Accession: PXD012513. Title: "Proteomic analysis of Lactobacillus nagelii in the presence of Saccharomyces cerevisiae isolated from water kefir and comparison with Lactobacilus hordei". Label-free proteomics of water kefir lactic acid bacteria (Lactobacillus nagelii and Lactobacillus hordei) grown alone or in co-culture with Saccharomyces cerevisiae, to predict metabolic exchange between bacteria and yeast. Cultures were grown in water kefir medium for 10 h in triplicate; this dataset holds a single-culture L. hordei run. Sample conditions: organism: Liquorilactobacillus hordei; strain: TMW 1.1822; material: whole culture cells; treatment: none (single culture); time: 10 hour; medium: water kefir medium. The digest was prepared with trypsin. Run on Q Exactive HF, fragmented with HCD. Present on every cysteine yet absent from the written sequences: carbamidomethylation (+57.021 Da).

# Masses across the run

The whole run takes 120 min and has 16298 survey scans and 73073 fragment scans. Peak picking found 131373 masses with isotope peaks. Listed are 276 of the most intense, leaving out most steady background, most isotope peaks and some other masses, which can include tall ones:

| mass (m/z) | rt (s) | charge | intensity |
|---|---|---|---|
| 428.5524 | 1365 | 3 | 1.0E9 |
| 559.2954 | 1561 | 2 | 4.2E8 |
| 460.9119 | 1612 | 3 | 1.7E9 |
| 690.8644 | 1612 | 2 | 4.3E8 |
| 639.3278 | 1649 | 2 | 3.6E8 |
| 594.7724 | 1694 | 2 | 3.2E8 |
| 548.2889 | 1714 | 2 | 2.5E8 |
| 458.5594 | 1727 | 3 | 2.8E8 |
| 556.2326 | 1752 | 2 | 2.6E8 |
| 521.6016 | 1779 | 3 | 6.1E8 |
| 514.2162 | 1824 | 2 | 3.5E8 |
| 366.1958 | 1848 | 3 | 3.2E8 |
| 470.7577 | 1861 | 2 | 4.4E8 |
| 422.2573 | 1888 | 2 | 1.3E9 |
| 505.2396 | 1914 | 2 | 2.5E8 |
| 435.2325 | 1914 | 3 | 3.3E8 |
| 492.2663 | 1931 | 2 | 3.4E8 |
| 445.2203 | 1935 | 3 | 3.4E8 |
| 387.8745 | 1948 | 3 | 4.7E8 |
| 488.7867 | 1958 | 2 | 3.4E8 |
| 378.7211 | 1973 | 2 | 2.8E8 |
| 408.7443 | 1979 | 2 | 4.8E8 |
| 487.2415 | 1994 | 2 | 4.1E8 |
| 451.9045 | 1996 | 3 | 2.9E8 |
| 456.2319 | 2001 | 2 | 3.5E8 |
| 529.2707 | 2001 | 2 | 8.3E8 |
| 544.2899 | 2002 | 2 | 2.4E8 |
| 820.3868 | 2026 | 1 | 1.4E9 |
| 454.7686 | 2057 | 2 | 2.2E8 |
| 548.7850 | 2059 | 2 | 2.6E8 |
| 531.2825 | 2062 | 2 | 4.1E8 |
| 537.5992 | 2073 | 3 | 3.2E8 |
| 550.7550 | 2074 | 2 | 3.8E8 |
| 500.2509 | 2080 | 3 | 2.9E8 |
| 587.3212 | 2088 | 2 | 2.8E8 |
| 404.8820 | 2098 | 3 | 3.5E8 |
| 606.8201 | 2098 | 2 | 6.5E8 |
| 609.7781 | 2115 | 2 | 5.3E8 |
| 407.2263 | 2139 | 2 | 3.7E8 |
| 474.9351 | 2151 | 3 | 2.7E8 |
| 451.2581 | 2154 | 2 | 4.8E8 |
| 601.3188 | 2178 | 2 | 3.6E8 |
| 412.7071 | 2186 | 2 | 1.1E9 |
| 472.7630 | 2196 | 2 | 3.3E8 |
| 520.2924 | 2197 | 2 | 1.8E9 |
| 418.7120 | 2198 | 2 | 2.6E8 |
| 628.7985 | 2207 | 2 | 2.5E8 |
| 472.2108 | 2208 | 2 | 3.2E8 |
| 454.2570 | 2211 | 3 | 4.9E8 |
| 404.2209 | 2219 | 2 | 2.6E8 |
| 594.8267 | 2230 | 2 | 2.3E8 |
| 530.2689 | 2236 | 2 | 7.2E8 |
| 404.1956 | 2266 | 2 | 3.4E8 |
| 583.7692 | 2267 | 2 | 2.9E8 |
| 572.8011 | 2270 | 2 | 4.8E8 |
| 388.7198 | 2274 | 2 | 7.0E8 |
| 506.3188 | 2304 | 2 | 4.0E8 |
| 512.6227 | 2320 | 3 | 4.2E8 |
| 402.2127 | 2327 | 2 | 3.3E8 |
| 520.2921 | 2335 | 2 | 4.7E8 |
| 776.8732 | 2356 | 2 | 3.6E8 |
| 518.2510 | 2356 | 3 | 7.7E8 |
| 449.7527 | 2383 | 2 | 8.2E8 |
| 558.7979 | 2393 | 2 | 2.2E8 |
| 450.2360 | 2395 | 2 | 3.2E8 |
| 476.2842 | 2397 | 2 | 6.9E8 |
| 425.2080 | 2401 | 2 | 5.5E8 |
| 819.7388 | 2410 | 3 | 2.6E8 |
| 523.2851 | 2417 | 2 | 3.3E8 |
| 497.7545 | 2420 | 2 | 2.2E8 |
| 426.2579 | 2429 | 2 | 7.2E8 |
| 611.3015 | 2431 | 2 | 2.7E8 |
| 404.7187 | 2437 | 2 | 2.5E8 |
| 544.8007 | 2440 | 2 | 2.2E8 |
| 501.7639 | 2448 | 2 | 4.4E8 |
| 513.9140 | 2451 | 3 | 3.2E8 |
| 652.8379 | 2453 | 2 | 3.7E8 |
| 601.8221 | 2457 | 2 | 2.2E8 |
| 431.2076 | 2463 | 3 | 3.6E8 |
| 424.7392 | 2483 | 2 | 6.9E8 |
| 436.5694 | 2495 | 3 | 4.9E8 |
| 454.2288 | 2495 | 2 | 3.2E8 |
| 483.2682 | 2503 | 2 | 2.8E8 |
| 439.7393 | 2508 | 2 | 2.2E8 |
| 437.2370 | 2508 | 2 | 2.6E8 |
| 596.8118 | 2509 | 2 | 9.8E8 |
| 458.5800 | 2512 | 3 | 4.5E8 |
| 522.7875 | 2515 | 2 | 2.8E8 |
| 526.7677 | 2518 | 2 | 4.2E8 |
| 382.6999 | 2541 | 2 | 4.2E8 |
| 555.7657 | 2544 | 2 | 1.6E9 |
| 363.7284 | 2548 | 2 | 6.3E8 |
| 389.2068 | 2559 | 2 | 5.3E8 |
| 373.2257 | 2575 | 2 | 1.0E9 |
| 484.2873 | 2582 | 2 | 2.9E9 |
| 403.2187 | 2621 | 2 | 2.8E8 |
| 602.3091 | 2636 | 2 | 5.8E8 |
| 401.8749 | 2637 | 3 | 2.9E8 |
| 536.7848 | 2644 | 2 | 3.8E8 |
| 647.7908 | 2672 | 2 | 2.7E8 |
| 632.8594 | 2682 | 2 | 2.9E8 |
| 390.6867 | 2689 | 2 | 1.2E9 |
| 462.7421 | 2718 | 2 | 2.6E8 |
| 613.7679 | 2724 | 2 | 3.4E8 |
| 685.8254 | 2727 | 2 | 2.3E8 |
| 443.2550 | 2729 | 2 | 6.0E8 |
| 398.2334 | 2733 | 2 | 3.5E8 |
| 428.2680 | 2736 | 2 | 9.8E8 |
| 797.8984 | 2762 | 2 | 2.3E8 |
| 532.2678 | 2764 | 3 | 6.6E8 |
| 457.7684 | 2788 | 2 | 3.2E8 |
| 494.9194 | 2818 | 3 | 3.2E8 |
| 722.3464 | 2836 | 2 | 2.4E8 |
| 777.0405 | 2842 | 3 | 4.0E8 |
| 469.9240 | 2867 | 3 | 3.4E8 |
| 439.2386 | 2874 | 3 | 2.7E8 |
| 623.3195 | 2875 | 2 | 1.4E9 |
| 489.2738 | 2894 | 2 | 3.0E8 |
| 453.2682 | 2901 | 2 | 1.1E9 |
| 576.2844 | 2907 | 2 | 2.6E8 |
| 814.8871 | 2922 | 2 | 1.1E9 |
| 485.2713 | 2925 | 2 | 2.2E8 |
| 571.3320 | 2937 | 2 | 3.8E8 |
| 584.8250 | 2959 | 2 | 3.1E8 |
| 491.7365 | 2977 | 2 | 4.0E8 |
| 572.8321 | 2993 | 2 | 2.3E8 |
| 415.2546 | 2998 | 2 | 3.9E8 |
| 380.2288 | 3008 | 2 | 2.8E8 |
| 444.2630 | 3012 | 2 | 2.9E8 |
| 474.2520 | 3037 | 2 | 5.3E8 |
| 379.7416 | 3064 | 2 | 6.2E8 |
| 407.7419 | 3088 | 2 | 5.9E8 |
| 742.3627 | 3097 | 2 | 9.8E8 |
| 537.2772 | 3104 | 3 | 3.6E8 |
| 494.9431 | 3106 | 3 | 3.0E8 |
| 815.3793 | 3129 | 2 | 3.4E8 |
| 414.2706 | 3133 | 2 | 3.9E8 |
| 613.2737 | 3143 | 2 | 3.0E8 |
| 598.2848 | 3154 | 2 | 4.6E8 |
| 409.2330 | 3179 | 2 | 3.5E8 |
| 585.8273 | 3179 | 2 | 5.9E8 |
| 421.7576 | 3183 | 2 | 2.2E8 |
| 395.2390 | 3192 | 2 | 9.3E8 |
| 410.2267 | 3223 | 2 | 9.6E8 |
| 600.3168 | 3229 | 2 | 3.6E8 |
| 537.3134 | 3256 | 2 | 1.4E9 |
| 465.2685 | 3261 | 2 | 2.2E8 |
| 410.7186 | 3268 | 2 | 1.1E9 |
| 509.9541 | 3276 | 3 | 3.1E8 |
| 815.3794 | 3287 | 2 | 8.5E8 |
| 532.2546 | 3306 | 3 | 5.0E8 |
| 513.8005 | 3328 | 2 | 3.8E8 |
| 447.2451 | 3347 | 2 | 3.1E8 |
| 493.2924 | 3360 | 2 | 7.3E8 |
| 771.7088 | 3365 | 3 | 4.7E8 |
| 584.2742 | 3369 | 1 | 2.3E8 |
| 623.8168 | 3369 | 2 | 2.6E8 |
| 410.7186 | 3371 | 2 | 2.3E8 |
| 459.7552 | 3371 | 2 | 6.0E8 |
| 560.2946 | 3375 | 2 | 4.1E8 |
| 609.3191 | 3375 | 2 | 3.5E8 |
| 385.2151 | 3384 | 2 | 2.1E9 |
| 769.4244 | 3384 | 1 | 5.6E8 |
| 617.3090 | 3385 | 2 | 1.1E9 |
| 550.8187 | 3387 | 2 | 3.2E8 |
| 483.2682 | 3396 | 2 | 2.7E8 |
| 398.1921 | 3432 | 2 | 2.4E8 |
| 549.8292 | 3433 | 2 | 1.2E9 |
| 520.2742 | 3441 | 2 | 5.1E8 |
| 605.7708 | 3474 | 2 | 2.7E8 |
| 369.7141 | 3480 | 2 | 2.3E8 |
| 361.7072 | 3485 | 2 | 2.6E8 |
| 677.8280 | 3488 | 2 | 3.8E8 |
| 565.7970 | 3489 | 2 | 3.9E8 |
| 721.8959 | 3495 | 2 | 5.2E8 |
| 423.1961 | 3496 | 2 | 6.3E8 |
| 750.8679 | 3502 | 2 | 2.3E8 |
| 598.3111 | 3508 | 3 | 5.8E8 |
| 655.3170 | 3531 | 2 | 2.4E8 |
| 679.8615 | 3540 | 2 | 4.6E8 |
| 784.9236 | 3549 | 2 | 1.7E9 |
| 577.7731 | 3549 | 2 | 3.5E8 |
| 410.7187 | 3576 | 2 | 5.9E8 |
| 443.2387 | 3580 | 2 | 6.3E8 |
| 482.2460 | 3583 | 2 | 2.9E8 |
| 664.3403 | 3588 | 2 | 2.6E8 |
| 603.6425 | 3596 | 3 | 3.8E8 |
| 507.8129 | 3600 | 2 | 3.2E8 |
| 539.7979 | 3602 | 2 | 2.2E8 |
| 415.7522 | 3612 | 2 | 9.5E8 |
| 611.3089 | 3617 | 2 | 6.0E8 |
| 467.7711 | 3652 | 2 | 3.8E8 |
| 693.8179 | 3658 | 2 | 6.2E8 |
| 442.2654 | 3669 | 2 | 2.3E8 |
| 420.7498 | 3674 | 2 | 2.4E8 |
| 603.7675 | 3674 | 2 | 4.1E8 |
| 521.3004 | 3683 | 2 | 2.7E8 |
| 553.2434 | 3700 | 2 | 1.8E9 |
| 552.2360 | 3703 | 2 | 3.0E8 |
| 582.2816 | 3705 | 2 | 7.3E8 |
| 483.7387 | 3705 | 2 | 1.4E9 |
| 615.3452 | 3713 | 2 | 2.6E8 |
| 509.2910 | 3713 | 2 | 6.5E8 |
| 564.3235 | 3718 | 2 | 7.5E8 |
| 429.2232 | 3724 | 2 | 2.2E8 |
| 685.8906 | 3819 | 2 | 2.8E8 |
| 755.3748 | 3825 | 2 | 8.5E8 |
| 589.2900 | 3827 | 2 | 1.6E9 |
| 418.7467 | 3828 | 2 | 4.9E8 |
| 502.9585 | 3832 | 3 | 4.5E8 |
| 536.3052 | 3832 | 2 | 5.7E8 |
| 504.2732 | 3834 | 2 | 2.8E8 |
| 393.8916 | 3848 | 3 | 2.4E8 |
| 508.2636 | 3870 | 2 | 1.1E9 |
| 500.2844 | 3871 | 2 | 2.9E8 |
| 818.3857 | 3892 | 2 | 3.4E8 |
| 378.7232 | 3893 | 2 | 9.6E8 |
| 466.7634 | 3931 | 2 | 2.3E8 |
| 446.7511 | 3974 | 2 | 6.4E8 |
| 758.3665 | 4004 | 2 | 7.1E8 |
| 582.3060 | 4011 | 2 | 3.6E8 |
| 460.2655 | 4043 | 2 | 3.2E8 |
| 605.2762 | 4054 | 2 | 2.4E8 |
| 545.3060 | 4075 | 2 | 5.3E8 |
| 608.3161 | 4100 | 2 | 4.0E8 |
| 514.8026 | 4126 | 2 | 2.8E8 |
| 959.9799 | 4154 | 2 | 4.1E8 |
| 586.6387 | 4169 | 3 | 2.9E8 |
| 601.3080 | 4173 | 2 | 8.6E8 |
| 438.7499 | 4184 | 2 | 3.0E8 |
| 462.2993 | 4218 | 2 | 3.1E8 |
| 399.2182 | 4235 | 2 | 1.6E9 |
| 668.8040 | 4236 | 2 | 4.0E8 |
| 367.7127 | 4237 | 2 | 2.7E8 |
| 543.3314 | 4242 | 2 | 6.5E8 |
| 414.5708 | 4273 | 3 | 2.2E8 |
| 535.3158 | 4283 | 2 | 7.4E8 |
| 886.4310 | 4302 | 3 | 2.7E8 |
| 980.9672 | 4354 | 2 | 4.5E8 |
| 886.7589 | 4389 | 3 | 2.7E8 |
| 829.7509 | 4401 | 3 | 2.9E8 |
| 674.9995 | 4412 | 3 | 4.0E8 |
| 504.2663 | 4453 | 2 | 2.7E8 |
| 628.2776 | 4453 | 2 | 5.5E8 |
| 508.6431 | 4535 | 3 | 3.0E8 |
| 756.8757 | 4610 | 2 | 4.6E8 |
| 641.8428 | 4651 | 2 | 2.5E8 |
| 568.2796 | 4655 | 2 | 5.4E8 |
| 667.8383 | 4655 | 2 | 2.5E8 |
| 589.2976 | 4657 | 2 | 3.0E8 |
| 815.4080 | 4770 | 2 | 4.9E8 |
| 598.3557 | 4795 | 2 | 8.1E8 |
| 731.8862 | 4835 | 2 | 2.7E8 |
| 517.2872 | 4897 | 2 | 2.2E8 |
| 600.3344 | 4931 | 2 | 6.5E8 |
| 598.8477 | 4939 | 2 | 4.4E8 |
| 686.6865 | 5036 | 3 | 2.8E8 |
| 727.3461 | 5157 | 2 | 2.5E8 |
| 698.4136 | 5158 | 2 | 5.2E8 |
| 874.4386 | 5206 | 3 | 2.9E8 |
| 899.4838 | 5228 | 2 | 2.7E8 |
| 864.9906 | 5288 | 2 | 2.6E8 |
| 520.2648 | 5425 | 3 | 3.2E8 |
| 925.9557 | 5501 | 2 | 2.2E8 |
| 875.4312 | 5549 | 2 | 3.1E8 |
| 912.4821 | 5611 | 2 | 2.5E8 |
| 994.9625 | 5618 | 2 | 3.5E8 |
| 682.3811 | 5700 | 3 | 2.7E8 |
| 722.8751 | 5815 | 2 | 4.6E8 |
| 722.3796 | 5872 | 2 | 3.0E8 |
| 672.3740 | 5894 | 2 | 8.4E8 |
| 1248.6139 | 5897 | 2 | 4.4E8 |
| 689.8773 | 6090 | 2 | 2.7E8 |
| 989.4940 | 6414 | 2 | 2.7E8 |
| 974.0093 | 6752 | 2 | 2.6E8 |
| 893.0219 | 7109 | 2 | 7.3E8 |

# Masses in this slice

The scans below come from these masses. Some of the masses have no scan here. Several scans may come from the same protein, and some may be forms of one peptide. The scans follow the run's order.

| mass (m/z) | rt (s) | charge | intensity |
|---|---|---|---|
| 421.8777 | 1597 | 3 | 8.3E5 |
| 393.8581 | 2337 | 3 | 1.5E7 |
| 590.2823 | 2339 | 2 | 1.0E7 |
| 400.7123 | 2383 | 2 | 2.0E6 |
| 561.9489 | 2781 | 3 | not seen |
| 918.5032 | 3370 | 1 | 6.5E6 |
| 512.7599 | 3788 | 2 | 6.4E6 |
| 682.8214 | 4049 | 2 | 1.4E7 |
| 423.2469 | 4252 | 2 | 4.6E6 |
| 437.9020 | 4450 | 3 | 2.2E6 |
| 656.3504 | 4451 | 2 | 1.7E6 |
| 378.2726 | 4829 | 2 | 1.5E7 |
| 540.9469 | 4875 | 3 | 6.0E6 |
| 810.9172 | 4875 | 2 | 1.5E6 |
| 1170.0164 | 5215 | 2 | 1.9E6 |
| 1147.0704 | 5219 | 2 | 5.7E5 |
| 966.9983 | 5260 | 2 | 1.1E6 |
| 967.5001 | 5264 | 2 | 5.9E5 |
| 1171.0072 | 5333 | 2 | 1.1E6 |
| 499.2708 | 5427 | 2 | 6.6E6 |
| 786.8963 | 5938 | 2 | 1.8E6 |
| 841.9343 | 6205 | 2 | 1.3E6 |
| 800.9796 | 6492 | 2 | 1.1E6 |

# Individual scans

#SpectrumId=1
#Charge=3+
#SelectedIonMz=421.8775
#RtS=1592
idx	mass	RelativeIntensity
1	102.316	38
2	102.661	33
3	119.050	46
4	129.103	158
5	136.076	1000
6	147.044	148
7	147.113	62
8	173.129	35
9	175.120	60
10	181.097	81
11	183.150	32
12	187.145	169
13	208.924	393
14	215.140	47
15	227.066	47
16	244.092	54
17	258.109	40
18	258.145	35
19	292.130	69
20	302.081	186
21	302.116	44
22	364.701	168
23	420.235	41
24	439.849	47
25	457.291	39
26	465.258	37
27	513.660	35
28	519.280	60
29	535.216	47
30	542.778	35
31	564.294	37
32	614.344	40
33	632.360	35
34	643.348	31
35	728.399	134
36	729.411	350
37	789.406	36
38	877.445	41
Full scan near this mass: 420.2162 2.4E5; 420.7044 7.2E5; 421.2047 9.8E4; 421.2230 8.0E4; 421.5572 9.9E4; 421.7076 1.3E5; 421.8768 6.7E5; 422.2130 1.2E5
Best candidate: YQDQPLDKEK
Estimated confidence: 90%
Explained peaks: 136.076 immonium Y | 729.411 y6 | 129.103 y1-H2O | 292.130 b2 | 147.113 y1 | 519.280 y4 | 244.092 int(QD) | 535.216 b4 | 420.235 y7-H2O++ | 614.344 y5-H2O | 632.360 y5 | 258.145 y2-H2O

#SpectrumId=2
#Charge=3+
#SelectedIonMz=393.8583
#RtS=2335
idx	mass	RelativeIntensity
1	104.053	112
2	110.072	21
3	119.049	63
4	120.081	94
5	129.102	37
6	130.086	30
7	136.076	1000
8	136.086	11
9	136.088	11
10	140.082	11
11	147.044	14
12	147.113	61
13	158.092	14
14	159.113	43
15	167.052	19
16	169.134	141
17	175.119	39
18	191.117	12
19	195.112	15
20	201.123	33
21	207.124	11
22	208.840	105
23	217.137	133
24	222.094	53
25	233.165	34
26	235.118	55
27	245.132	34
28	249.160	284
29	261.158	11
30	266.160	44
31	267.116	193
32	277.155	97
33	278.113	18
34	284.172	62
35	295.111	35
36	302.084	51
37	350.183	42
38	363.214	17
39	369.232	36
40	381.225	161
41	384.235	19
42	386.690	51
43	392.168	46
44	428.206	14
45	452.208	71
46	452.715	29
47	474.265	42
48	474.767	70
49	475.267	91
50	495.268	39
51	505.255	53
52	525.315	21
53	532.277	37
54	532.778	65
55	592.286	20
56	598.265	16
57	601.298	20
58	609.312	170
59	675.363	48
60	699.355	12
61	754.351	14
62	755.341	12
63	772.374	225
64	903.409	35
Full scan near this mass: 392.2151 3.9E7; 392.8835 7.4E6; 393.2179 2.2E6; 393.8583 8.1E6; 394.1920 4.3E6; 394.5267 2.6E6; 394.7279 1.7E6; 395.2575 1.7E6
Best candidate: YLMYNNPHK
Estimated confidence: 99%
Explained peaks: 136.076 immonium Y | 249.160 a2 | 772.374 y6 | 267.116 int(MY-CO) | 609.312 y5 | 381.225 y3 | 217.137 int(LM-CO) | 104.053 immonium M | 277.155 b2 | 452.208 y7++ | 284.172 y2 | 147.113 y1 | 235.118 int(PH) | 386.690 y6++ | 266.160 y2-H2O | 495.268 y4 | 129.102 y1-H2O | 903.409 y7 | 295.111 int(MY) | 245.132 int(LM) | 130.086 y1-NH3 | 110.072 immonium H | 592.286 y5-NH3 | 278.113 int(YN) | 363.214 y3-H2O | 755.341 y6-NH3 | 191.117 y3++ | 207.124 int(PH-CO)

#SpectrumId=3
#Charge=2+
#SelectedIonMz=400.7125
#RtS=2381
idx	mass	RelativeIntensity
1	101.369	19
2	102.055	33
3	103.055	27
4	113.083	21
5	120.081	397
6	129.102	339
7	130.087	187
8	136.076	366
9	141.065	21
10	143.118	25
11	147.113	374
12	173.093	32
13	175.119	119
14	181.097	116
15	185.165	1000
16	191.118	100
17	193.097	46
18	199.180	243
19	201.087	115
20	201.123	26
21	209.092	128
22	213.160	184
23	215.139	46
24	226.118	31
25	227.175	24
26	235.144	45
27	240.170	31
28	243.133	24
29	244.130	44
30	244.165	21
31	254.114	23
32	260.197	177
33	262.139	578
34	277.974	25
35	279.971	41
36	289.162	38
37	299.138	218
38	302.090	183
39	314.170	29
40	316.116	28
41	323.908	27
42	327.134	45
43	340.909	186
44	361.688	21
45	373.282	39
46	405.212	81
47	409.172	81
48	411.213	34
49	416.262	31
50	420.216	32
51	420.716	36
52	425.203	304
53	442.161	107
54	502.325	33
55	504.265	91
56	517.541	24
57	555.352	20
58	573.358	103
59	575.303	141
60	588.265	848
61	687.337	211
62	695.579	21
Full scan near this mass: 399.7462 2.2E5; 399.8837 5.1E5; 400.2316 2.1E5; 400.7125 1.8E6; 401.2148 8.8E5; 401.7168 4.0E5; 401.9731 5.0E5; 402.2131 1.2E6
Best candidate: LVNDPDK
Estimated confidence: 40%
Explained peaks: 185.165 a2 | 588.265 y5 | 262.139 y2 | 147.113 y1 | 129.102 y1-H2O | 425.203 b4-NH3 | 687.337 y6 | 130.087 y1-NH3 | 213.160 b2 | 442.161 int(NDPD) | 244.130 y2-H2O

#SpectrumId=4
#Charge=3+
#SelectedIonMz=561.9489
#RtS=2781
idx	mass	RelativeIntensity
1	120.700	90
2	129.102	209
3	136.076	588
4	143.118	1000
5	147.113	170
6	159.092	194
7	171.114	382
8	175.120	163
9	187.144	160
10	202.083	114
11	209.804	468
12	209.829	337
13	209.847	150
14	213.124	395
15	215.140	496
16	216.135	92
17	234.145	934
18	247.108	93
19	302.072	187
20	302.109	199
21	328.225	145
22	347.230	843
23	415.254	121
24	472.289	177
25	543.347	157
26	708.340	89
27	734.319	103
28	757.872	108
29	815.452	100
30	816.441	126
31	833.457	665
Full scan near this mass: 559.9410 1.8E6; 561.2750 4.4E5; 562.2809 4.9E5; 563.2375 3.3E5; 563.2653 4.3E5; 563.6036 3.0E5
Best candidate: unknown

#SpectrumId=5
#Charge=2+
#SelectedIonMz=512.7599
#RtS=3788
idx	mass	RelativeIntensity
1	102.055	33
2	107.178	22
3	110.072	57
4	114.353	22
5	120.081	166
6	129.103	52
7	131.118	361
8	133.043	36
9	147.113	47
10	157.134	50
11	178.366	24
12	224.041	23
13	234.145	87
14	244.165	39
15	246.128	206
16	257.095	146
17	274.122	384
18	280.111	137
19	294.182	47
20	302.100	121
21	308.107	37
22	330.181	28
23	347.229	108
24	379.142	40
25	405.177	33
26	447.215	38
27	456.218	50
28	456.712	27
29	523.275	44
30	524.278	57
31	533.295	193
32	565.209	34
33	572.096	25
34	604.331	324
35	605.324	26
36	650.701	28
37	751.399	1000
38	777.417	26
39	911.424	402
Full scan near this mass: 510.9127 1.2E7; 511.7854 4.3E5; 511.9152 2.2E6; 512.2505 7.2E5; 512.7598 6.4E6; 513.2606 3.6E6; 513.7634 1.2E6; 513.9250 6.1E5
Best candidate: ICFAGELSK
Estimated confidence: 99%
Explained peaks: 751.399 y7 | 911.424 y8 | 274.122 b2 | 604.331 y6 | 246.128 a2 | 533.295 y5 | 120.081 immonium F | 280.111 int(CF-CO) | 347.229 y3 | 234.145 y2 | 129.103 y1-H2O | 456.218 y8++ | 147.113 y1 | 379.142 int(CFA) | 447.215 y8-H2O++ | 308.107 int(CF) | 133.043 immonium C(cam) | 102.055 immonium E | 405.177 int(FAGE)

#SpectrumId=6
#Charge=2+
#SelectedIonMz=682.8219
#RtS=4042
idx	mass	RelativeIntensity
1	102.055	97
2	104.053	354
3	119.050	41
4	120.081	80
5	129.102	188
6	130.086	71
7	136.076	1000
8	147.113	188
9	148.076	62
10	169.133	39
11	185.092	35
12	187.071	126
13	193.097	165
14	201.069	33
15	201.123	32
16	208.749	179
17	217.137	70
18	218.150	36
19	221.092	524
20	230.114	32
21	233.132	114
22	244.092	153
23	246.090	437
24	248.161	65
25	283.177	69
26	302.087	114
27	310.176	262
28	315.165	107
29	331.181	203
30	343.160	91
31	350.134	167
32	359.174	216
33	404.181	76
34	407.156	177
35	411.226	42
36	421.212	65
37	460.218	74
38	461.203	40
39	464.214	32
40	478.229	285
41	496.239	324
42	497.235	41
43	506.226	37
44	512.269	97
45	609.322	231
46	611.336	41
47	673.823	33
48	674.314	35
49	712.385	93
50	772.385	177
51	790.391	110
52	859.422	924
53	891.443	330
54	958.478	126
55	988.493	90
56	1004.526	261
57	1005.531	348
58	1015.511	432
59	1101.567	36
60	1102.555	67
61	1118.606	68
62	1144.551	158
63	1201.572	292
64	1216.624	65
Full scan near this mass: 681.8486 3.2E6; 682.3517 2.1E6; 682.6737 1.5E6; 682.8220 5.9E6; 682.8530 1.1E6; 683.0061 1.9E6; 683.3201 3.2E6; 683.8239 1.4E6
Best candidate: YGEGVSYLGEYK
Estimated confidence: 99%
Explained peaks: 136.076 immonium Y | 859.422 y7 | 221.092 b2 | 1015.511 y9 | 496.239 y4 | 1201.572 y11 | 478.229 y4-H2O | 310.176 y2 | 609.322 y5 | 147.113 y1 | 129.102 y1-H2O | 407.156 b4 | 772.385 y6 | 350.134 b3 | 193.097 a2 | 1144.551 y10 | 244.092 int(GEG) | 187.071 int(GE) | 102.055 immonium E | 343.160 int(GEGV) | 130.086 y1-NH3 | 421.212 y3-H2O | 506.226 b5 | 674.314 precursor-NH3++ | 673.823 precursor-H2O++
Another precursor seems to contribute: GGMILTNDETLAK [z=2] - 218.150 y2 | 246.090 b3 | 359.174 b4 | 790.391 y7 | 891.443 y8 | 1004.526 y9

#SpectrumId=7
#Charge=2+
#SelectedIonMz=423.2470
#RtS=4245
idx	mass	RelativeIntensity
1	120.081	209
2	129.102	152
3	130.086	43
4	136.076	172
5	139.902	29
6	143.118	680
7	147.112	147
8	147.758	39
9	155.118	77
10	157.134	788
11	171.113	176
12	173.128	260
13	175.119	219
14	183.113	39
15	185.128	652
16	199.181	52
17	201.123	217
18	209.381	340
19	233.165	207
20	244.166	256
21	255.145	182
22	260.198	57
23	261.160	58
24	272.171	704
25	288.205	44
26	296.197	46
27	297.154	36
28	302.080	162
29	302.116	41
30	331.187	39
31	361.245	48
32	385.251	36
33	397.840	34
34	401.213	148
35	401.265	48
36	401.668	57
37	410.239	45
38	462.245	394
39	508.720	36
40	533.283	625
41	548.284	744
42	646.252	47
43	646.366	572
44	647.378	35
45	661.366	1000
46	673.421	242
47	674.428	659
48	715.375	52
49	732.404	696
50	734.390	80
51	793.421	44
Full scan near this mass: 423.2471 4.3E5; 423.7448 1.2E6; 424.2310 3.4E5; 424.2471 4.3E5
Best candidate: IALFEPR
Estimated confidence: 99%
Explained peaks: 661.366 y5 | 157.134 a2 | 548.284 y4 | 272.171 y2 | 732.404 y6 | 185.128 b2 | 175.119 y1 | 120.081 immonium F | 233.165 int(LF-CO) | 255.145 y2-NH3 | 401.213 y3 | 261.160 int(LF) | 715.375 y6-NH3 | 331.187 y5++

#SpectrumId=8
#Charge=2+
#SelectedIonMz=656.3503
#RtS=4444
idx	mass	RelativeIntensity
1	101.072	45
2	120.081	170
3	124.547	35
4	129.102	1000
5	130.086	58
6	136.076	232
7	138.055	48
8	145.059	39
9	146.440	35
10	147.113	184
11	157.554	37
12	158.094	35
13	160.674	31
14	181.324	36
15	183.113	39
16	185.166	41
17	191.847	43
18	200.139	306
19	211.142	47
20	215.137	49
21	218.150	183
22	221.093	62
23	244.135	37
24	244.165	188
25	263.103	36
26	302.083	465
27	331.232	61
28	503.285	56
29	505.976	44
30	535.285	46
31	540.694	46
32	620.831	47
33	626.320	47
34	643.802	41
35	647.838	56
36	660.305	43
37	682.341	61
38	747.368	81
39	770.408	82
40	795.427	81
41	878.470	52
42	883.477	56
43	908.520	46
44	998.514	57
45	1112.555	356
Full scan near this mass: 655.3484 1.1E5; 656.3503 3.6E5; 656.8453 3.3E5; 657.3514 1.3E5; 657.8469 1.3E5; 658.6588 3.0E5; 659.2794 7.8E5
Best candidate: AKNDIEYFLAK
Estimated confidence: 99%
Explained peaks: 129.102 y1-H2O | 1112.555 y9 | 200.139 b2 | 136.076 immonium Y | 147.113 y1 | 218.150 y2 | 120.081 immonium F | 770.408 y6 | 331.232 y3 | 130.086 y1-NH3 | 998.514 y8 | 647.838 precursor-NH3++ | 883.477 y7 | 620.831 y10++ | 183.113 b2-NH3

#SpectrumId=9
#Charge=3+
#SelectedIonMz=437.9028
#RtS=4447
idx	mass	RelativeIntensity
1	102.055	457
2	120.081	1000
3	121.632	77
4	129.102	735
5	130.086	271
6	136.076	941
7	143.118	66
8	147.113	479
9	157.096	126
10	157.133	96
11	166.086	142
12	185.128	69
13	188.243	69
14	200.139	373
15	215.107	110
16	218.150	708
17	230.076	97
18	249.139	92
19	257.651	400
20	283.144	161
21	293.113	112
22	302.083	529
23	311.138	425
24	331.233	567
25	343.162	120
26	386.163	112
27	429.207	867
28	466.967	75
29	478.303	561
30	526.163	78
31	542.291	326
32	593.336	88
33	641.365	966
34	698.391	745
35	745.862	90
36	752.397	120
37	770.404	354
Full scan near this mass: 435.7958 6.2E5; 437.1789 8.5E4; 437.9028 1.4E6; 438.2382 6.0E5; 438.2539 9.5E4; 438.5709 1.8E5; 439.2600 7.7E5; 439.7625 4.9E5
The same neutral mass as scan 8, at another charge and at about the same time. Recurring here: scan 8's b2, y1, y2, y3 and y6.
Best candidate: AKNDIEYFLAK
Estimated confidence: 99%
Explained peaks: 120.081 immonium F | 641.365 y5 | 136.076 immonium Y | 429.207 b4 | 129.102 y1-H2O | 218.150 y2 | 331.233 y3 | 478.303 y4 | 147.113 y1 | 102.055 immonium E | 311.138 int(YF) | 200.139 b2 | 770.404 y6 | 542.291 b5 | 130.086 y1-NH3 | 283.144 int(YF-CO) | 343.162 int(NDI) | 752.397 y6-H2O | 293.113 int(EY) | 215.107 b4++ | 230.076 int(ND) | 157.133 int(LA-CO) | 185.128 int(LA)

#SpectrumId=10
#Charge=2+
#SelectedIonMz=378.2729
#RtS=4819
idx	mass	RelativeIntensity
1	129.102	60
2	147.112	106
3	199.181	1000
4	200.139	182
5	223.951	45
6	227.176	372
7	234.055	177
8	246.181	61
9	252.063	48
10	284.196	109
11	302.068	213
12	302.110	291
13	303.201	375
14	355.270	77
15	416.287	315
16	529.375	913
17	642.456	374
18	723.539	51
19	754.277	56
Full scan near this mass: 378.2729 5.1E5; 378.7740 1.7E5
Best candidate: LLLIGVK
Estimated confidence: 99%
Explained peaks: 199.181 a2 | 529.375 y5 | 303.201 y3 | 642.456 y6 | 227.176 b2 | 416.287 y4 | 284.196 int(LIG) | 147.112 y1 | 246.181 y2 | 129.102 y1-H2O

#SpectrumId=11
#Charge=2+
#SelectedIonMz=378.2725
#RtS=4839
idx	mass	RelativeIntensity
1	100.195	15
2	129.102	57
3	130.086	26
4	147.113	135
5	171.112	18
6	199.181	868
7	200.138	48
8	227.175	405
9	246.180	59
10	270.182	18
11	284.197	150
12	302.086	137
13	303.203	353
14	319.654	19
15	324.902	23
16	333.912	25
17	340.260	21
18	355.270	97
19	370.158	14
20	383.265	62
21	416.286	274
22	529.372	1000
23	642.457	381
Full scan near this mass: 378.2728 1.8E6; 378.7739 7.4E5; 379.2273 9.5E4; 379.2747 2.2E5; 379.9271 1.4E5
The same precursor as scan 10 and at about the same time. Shared peaks include that scan's b2, y1, y2, y3, y4, y5 and y6.
Best candidate: LLLIGVK
Estimated confidence: 99%
Explained peaks: 529.372 y5 | 199.181 a2 | 227.175 b2 | 642.457 y6 | 303.203 y3 | 416.286 y4 | 284.197 int(LIG) | 147.113 y1 | 383.265 int(LIGV) | 246.180 y2 | 129.102 y1-H2O | 130.086 y1-NH3 | 340.260 b3 | 270.182 int(IGV) | 171.112 int(IG)

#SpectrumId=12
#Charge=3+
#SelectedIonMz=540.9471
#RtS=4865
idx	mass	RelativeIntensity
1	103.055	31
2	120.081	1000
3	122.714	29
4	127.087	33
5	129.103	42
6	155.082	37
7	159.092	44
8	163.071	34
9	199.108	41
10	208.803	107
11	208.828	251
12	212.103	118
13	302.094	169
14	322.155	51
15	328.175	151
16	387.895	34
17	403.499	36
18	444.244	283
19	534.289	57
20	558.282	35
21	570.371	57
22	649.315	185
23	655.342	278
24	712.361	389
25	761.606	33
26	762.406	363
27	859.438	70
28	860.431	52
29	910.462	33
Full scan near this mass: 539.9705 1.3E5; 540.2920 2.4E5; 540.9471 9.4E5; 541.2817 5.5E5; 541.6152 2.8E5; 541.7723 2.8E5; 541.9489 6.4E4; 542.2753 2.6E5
Best candidate: KYELDLFGPNPAEK
Estimated confidence: 99%
Explained peaks: 120.081 immonium F | 712.361 y7 | 762.406 b6 | 444.244 y4 | 655.342 y6 | 649.315 b5 | 328.175 y6++ | 212.103 int(PN) | 859.438 y8 | 534.289 b4 | 129.103 y1-H2O | 155.082 int(GP) | 558.282 y5 | 127.087 int(GP-CO)

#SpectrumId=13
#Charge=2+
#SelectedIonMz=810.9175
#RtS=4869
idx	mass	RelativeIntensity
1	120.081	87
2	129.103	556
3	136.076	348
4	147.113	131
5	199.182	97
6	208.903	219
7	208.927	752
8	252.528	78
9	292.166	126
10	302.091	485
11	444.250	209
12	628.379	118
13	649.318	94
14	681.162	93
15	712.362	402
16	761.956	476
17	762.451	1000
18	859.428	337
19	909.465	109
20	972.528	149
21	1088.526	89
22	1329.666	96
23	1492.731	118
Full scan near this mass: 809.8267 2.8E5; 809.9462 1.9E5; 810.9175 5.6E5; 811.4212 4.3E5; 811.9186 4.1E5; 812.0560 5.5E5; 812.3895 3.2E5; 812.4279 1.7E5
Same neutral mass as scan 12, in a different charge state and at about the same time. The peaks in common include that scan's b5, y4, y7 and y8.
Best candidate: KYELDLFGPNPAEK
Estimated confidence: 99%
Explained peaks: 129.103 y1-H2O | 712.362 y7 | 136.076 immonium Y | 859.428 y8 | 444.250 y4 | 147.113 y1 | 292.166 b2 | 1492.731 y13 | 909.465 b7 | 1329.666 y12 | 649.318 b5 | 120.081 immonium F

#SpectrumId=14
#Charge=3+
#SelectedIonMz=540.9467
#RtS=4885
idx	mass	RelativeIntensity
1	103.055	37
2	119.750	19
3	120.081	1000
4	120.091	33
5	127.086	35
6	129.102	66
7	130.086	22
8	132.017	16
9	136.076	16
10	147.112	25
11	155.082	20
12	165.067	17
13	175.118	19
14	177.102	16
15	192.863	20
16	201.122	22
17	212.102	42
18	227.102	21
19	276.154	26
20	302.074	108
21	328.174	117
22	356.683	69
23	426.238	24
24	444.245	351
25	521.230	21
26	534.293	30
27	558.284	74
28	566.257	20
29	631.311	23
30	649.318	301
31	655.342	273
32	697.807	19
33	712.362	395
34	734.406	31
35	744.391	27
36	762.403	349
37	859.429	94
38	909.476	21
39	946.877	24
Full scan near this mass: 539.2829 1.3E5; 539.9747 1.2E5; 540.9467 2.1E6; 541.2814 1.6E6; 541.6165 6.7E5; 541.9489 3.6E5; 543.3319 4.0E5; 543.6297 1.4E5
Same precursor as scan 12 and at about the same time. Recurring here: scan 12's b5, b6, y4, y5, y6, y6++, y7 and y8.
Best candidate: KYELDLFGPNPAEK
Estimated confidence: 99%
Explained peaks: 120.081 immonium F | 712.362 y7 | 444.245 y4 | 762.403 b6 | 649.318 b5 | 655.342 y6 | 328.174 y6++ | 859.429 y8 | 558.284 y5 | 356.683 y7++ | 129.102 y1-H2O | 212.102 int(PN) | 127.086 int(GP-CO) | 734.406 a6 | 534.293 b4 | 744.391 b6-H2O | 276.154 y2 | 147.112 y1 | 426.238 y4-H2O | 631.311 b5-H2O | 130.086 y1-NH3 | 909.476 b7 | 155.082 int(GP) | 136.076 immonium Y

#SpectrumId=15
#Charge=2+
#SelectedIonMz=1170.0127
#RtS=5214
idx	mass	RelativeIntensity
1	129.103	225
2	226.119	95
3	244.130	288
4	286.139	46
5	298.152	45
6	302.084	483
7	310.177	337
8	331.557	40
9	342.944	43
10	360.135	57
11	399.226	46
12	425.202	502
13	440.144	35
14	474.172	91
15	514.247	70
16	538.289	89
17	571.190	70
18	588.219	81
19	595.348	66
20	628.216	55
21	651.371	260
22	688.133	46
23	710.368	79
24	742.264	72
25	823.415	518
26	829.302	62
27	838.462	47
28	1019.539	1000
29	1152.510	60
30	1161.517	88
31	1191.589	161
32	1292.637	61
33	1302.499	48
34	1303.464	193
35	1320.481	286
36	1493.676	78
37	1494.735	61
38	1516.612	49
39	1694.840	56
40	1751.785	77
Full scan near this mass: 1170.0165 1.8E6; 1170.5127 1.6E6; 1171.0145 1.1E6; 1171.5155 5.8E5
Best candidate: MGGNNNGGGSSNTGDPVGDLIDKY
Estimated confidence: 90%
Explained peaks: 1019.539 y9 | 823.415 y7 | 425.202 y3 | 310.177 y2 | 244.130 int(DK) | 1320.481 b15 | 651.371 y5 | 1303.464 b15-NH3 | 1191.589 y11 | 474.172 b5 | 538.289 y4 | 1161.517 precursor-NH3++ | 588.219 b6 | 1751.785 y18 | 742.264 b9-NH3 | 571.190 b6-NH3 | 595.348 int(PVGDLI) | 829.302 b10-NH3 | 1292.637 y12 | 360.135 b4 | 628.216 b7-NH3 | 1516.612 b17 | 1302.499 b15-H2O | 399.226 int(GDLI) | 286.139 int(GDL)

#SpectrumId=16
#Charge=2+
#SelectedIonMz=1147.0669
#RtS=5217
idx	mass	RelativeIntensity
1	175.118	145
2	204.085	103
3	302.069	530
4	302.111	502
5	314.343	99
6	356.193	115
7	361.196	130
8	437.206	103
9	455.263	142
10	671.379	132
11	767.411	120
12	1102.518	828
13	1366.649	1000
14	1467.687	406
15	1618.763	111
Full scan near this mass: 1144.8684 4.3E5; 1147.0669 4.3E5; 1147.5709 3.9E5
Best candidate: AGVQVEQLTPQESMTNSVFAR selected as M+1
Estimated confidence: 90%
Explained peaks: 1366.649 y12 | 1102.518 y20-NH3++ | 1467.687 y13 | 175.118 y1 | 455.263 b5 | 356.193 b4

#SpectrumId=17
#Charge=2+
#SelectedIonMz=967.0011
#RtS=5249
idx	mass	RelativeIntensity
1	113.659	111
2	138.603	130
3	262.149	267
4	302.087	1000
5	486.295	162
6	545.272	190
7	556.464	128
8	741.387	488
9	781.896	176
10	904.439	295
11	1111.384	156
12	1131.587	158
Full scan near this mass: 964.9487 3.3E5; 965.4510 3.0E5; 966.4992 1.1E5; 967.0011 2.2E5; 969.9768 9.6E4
Best candidate: AGLEPLGYQVYPVPADSR selected as M+1
Estimated confidence: 90%
Explained peaks: 741.387 y7 | 904.439 y8 | 262.149 y2 | 545.272 y5 | 1131.587 y10

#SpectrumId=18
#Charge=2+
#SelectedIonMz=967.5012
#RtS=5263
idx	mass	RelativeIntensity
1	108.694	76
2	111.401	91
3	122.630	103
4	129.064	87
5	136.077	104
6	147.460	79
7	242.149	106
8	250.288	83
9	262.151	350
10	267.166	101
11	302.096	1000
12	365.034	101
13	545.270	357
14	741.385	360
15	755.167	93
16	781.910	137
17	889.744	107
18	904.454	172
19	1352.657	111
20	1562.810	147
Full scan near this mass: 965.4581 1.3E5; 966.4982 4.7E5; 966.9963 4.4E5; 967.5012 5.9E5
Best candidate: AGLEPLGYQVYPVPADSR selected as M+2
Estimated confidence: 90%
Explained peaks: 741.385 y7 | 545.270 y5 | 262.151 y2 | 904.454 y8 | 242.149 b3 | 136.077 immonium Y | 129.064 b2

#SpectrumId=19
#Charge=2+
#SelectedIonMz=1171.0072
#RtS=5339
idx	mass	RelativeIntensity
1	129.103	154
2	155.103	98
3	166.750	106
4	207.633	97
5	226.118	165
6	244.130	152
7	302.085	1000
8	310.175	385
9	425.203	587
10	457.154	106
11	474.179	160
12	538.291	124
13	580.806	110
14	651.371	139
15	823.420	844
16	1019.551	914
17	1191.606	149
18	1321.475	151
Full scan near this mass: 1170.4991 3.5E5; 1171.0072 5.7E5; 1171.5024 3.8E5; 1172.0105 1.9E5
Best candidate: MGGNNN(+0.98)GGGSSNTGDPVGDLIDKY selected as M+1
Estimated confidence: 75%
Other possibilities: MGGNNNGGGSSN(+0.98)TGDPVGDLIDKY selected as M+1 (15%)
Explained peaks for the first candidate: 1019.551 y9 | 823.420 y7 | 425.203 y3 | 310.175 y2 | 474.179 b5 | 244.130 int(DK) | 1321.475 b15 | 1191.606 y11 | 651.371 y5 | 538.291 y4 | 457.154 b5-NH3

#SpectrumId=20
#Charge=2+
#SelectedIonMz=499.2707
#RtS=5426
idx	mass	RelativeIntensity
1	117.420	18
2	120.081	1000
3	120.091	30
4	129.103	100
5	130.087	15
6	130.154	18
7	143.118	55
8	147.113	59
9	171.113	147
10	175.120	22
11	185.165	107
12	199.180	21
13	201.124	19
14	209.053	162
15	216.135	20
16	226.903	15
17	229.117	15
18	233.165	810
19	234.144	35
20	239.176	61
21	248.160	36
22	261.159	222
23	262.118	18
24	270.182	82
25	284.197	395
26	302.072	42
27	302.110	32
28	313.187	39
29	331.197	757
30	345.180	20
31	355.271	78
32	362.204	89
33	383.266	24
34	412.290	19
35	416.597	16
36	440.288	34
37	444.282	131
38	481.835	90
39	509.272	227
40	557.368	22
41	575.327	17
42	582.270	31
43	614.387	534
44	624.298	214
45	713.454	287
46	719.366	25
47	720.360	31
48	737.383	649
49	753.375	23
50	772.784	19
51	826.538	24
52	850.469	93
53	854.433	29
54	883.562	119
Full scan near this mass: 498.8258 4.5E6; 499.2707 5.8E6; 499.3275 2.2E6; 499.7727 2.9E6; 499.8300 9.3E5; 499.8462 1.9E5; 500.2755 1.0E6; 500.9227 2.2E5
Best candidate: FLLDFNTK
Estimated confidence: 99%
Explained peaks: 120.081 immonium F | 233.165 a2 | 737.383 y6 | 509.272 y4 | 261.159 b2 | 624.298 y5 | 129.103 y1-H2O | 850.469 y7 | 362.204 y3 | 147.113 y1 | 248.160 y2 | 720.360 y6-NH3 | 719.366 y6-H2O | 345.180 y3-NH3 | 201.124 int(LD-CO) | 262.118 int(FN) | 130.087 y1-NH3 | 229.117 int(LD)
Another precursor seems to contribute: LGLVGILPSK [z=2] - 171.113 b2 | 234.144 y2 | 284.197 b3 | 331.197 y3 | 383.266 b4 | 440.288 b5 | 444.282 y4 | 557.368 y5 | 614.387 y6 | 713.454 y7 | 826.538 y8 | 883.562 y9

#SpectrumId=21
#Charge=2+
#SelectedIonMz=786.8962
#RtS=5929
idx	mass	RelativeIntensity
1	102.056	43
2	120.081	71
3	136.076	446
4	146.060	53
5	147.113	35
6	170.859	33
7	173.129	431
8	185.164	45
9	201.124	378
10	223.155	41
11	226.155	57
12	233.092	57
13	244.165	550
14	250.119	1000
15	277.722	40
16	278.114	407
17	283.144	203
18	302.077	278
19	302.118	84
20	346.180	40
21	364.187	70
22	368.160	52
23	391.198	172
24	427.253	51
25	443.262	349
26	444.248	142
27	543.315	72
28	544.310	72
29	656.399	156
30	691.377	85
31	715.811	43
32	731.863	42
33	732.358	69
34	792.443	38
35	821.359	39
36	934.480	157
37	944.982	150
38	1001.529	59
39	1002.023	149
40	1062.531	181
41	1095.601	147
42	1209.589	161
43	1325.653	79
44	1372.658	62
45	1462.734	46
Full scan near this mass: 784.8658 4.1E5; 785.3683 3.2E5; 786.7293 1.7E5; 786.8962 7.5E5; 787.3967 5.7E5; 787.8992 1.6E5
Best candidate: TVYFGAGWFTPAQK
Estimated confidence: 99%
Explained peaks: 136.076 immonium Y | 173.129 a2 | 201.124 b2 | 443.262 y4 | 1062.531 y10 | 934.480 y8 | 691.377 y6 | 544.310 y5 | 120.081 immonium F | 364.187 b3 | 1372.658 y12 | 368.160 int(YFG) | 346.180 b3-H2O | 147.113 y1

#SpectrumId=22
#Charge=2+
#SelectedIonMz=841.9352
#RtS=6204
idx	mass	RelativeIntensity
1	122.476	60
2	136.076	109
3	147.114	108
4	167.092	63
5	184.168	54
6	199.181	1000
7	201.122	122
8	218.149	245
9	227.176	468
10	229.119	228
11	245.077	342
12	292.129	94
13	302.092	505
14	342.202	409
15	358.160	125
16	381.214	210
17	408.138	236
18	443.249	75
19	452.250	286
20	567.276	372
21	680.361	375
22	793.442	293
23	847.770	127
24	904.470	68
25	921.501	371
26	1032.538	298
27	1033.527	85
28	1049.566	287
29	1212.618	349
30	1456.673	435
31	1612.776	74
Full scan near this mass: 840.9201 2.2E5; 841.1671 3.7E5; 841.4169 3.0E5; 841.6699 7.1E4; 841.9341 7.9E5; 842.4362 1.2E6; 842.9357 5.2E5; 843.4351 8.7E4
Best candidate: LLDEYQQLLDAYAK
Estimated confidence: 99%
Explained peaks: 199.181 a2 | 227.176 b2 | 1456.673 y12 | 342.202 b3 | 680.361 y6 | 567.276 y5 | 921.501 y8 | 1212.618 y10 | 245.077 int(DE) | 1032.538 y9-NH3 | 793.442 y7 | 1049.566 y9 | 452.250 y4 | 218.149 y2 | 408.138 int(DEY) | 229.119 int(LD) | 381.214 y3 | 358.160 int(LDE) | 201.122 y2-NH3 | 136.076 immonium Y | 147.114 y1 | 292.129 int(YQ) | 904.470 y8-NH3

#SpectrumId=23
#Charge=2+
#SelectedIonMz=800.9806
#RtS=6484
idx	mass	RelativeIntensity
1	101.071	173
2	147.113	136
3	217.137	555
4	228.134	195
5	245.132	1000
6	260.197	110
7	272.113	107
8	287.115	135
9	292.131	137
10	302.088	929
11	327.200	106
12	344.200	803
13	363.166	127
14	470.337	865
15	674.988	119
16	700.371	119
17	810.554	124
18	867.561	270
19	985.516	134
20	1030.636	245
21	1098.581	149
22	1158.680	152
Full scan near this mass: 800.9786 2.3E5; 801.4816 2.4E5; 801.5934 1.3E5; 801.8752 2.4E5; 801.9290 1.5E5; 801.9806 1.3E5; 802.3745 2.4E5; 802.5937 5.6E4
Best candidate: MIVVQYGGVALPIIK
Estimated confidence: 99%
Explained peaks: 245.132 b2 | 470.337 y4 | 344.200 b3 | 217.137 a2 | 867.561 y9 | 1030.636 y10 | 228.134 int(VQ) | 101.071 immonium Q | 1158.680 y11 | 292.131 int(QY) | 147.113 y1 | 810.554 y8 | 260.197 y2

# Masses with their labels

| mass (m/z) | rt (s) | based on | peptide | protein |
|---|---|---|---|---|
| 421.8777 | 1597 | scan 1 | YQDQPLDKEK | Nitrate reductase (A0A3Q8CA81) |
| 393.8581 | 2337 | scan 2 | YLMYNNPHK | Beta-1,6-galactofuranosyltransferase (A0A3S6QNG2) |
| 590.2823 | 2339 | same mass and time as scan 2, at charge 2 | YLMYNNPHK | Beta-1,6-galactofuranosyltransferase (A0A3S6QNG2) |
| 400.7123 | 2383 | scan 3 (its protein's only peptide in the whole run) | LVNDPDK (only a guess) | uxuA, if the peptide is right (rests on one peptide) |
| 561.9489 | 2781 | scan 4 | unassigned | - |
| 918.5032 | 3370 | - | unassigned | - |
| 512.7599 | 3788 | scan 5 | ICFAGELSK | Beta-1,6-galactofuranosyltransferase (A0A3S6QNG2) |
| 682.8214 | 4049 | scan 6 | YGEGVSYLGEYK | Beta-1,6-galactofuranosyltransferase (A0A3S6QNG2) |
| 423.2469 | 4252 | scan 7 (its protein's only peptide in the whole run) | IALFEPR | sepF (rests on one peptide) |
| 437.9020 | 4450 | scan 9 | AKNDIEYFLAK | Beta-1,6-galactofuranosyltransferase (A0A3S6QNG2) |
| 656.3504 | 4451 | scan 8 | AKNDIEYFLAK | Beta-1,6-galactofuranosyltransferase (A0A3S6QNG2) |
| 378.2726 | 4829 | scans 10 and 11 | LLLIGVK | Beta-1,6-galactofuranosyltransferase (A0A3S6QNG2) |
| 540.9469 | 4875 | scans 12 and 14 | KYELDLFGPNPAEK | Beta-1,6-galactofuranosyltransferase (A0A3S6QNG2) |
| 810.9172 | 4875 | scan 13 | KYELDLFGPNPAEK | Beta-1,6-galactofuranosyltransferase (A0A3S6QNG2) |
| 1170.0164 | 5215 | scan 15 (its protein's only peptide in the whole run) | MGGNNNGGGSSNTGDPVGDLIDKY | PTS mannose/fructose/sorbose transporter subunit IIC (A0A3Q8CAP4) (rests on one peptide) |
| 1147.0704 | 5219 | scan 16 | AGVQVEQLTPQESMTNSVFAR selected as M+1 | Nitrate reductase (A0A3Q8CA81) |
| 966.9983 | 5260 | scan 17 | AGLEPLGYQVYPVPADSR selected as M+1 | Nitrate reductase (A0A3Q8CA81) |
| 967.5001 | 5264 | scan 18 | AGLEPLGYQVYPVPADSR selected as M+2 | Nitrate reductase (A0A3Q8CA81) |
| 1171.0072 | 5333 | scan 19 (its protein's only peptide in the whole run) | MGGNNN(+0.98)GGGSSNTGDPVGDLIDKY selected as M+1 (uncertain) | PTS mannose/fructose/sorbose transporter subunit IIC (A0A3Q8CAP4) (rests on one peptide) |
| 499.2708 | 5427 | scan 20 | FLLDFNTK | Beta-1,6-galactofuranosyltransferase (A0A3S6QNG2) |
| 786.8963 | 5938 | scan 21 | TVYFGAGWFTPAQK | Nucleoside 2-deoxyribosyltransferase (A0A3S6QMS1) |
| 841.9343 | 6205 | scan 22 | LLDEYQQLLDAYAK | Nitrate reductase (A0A3Q8CA81) |
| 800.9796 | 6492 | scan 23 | MIVVQYGGVALPIIK | Beta-1,6-galactofuranosyltransferase (A0A3S6QNG2) |

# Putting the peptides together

- Scans 1, 16, 17, 18 and 22: 4 peptides of Nitrate reductase (BSQ49_08935, A0A3Q8CA81, Liquorilactobacillus hordei). These scans cover residues 34-78 and 156-173 of its 279 residues.
- Scans 2, 5, 6, 8, 9, 10, 11, 12, 13, 14, 20 and 23: 8 peptides of Beta-1,6-galactofuranosyltransferase (BSQ49_04365, A0A3S6QNG2, Liquorilactobacillus hordei). These scans cover residues 20-30, 60-74, 138-144, 172-180, 183-216 and 247-255 of its 337 residues.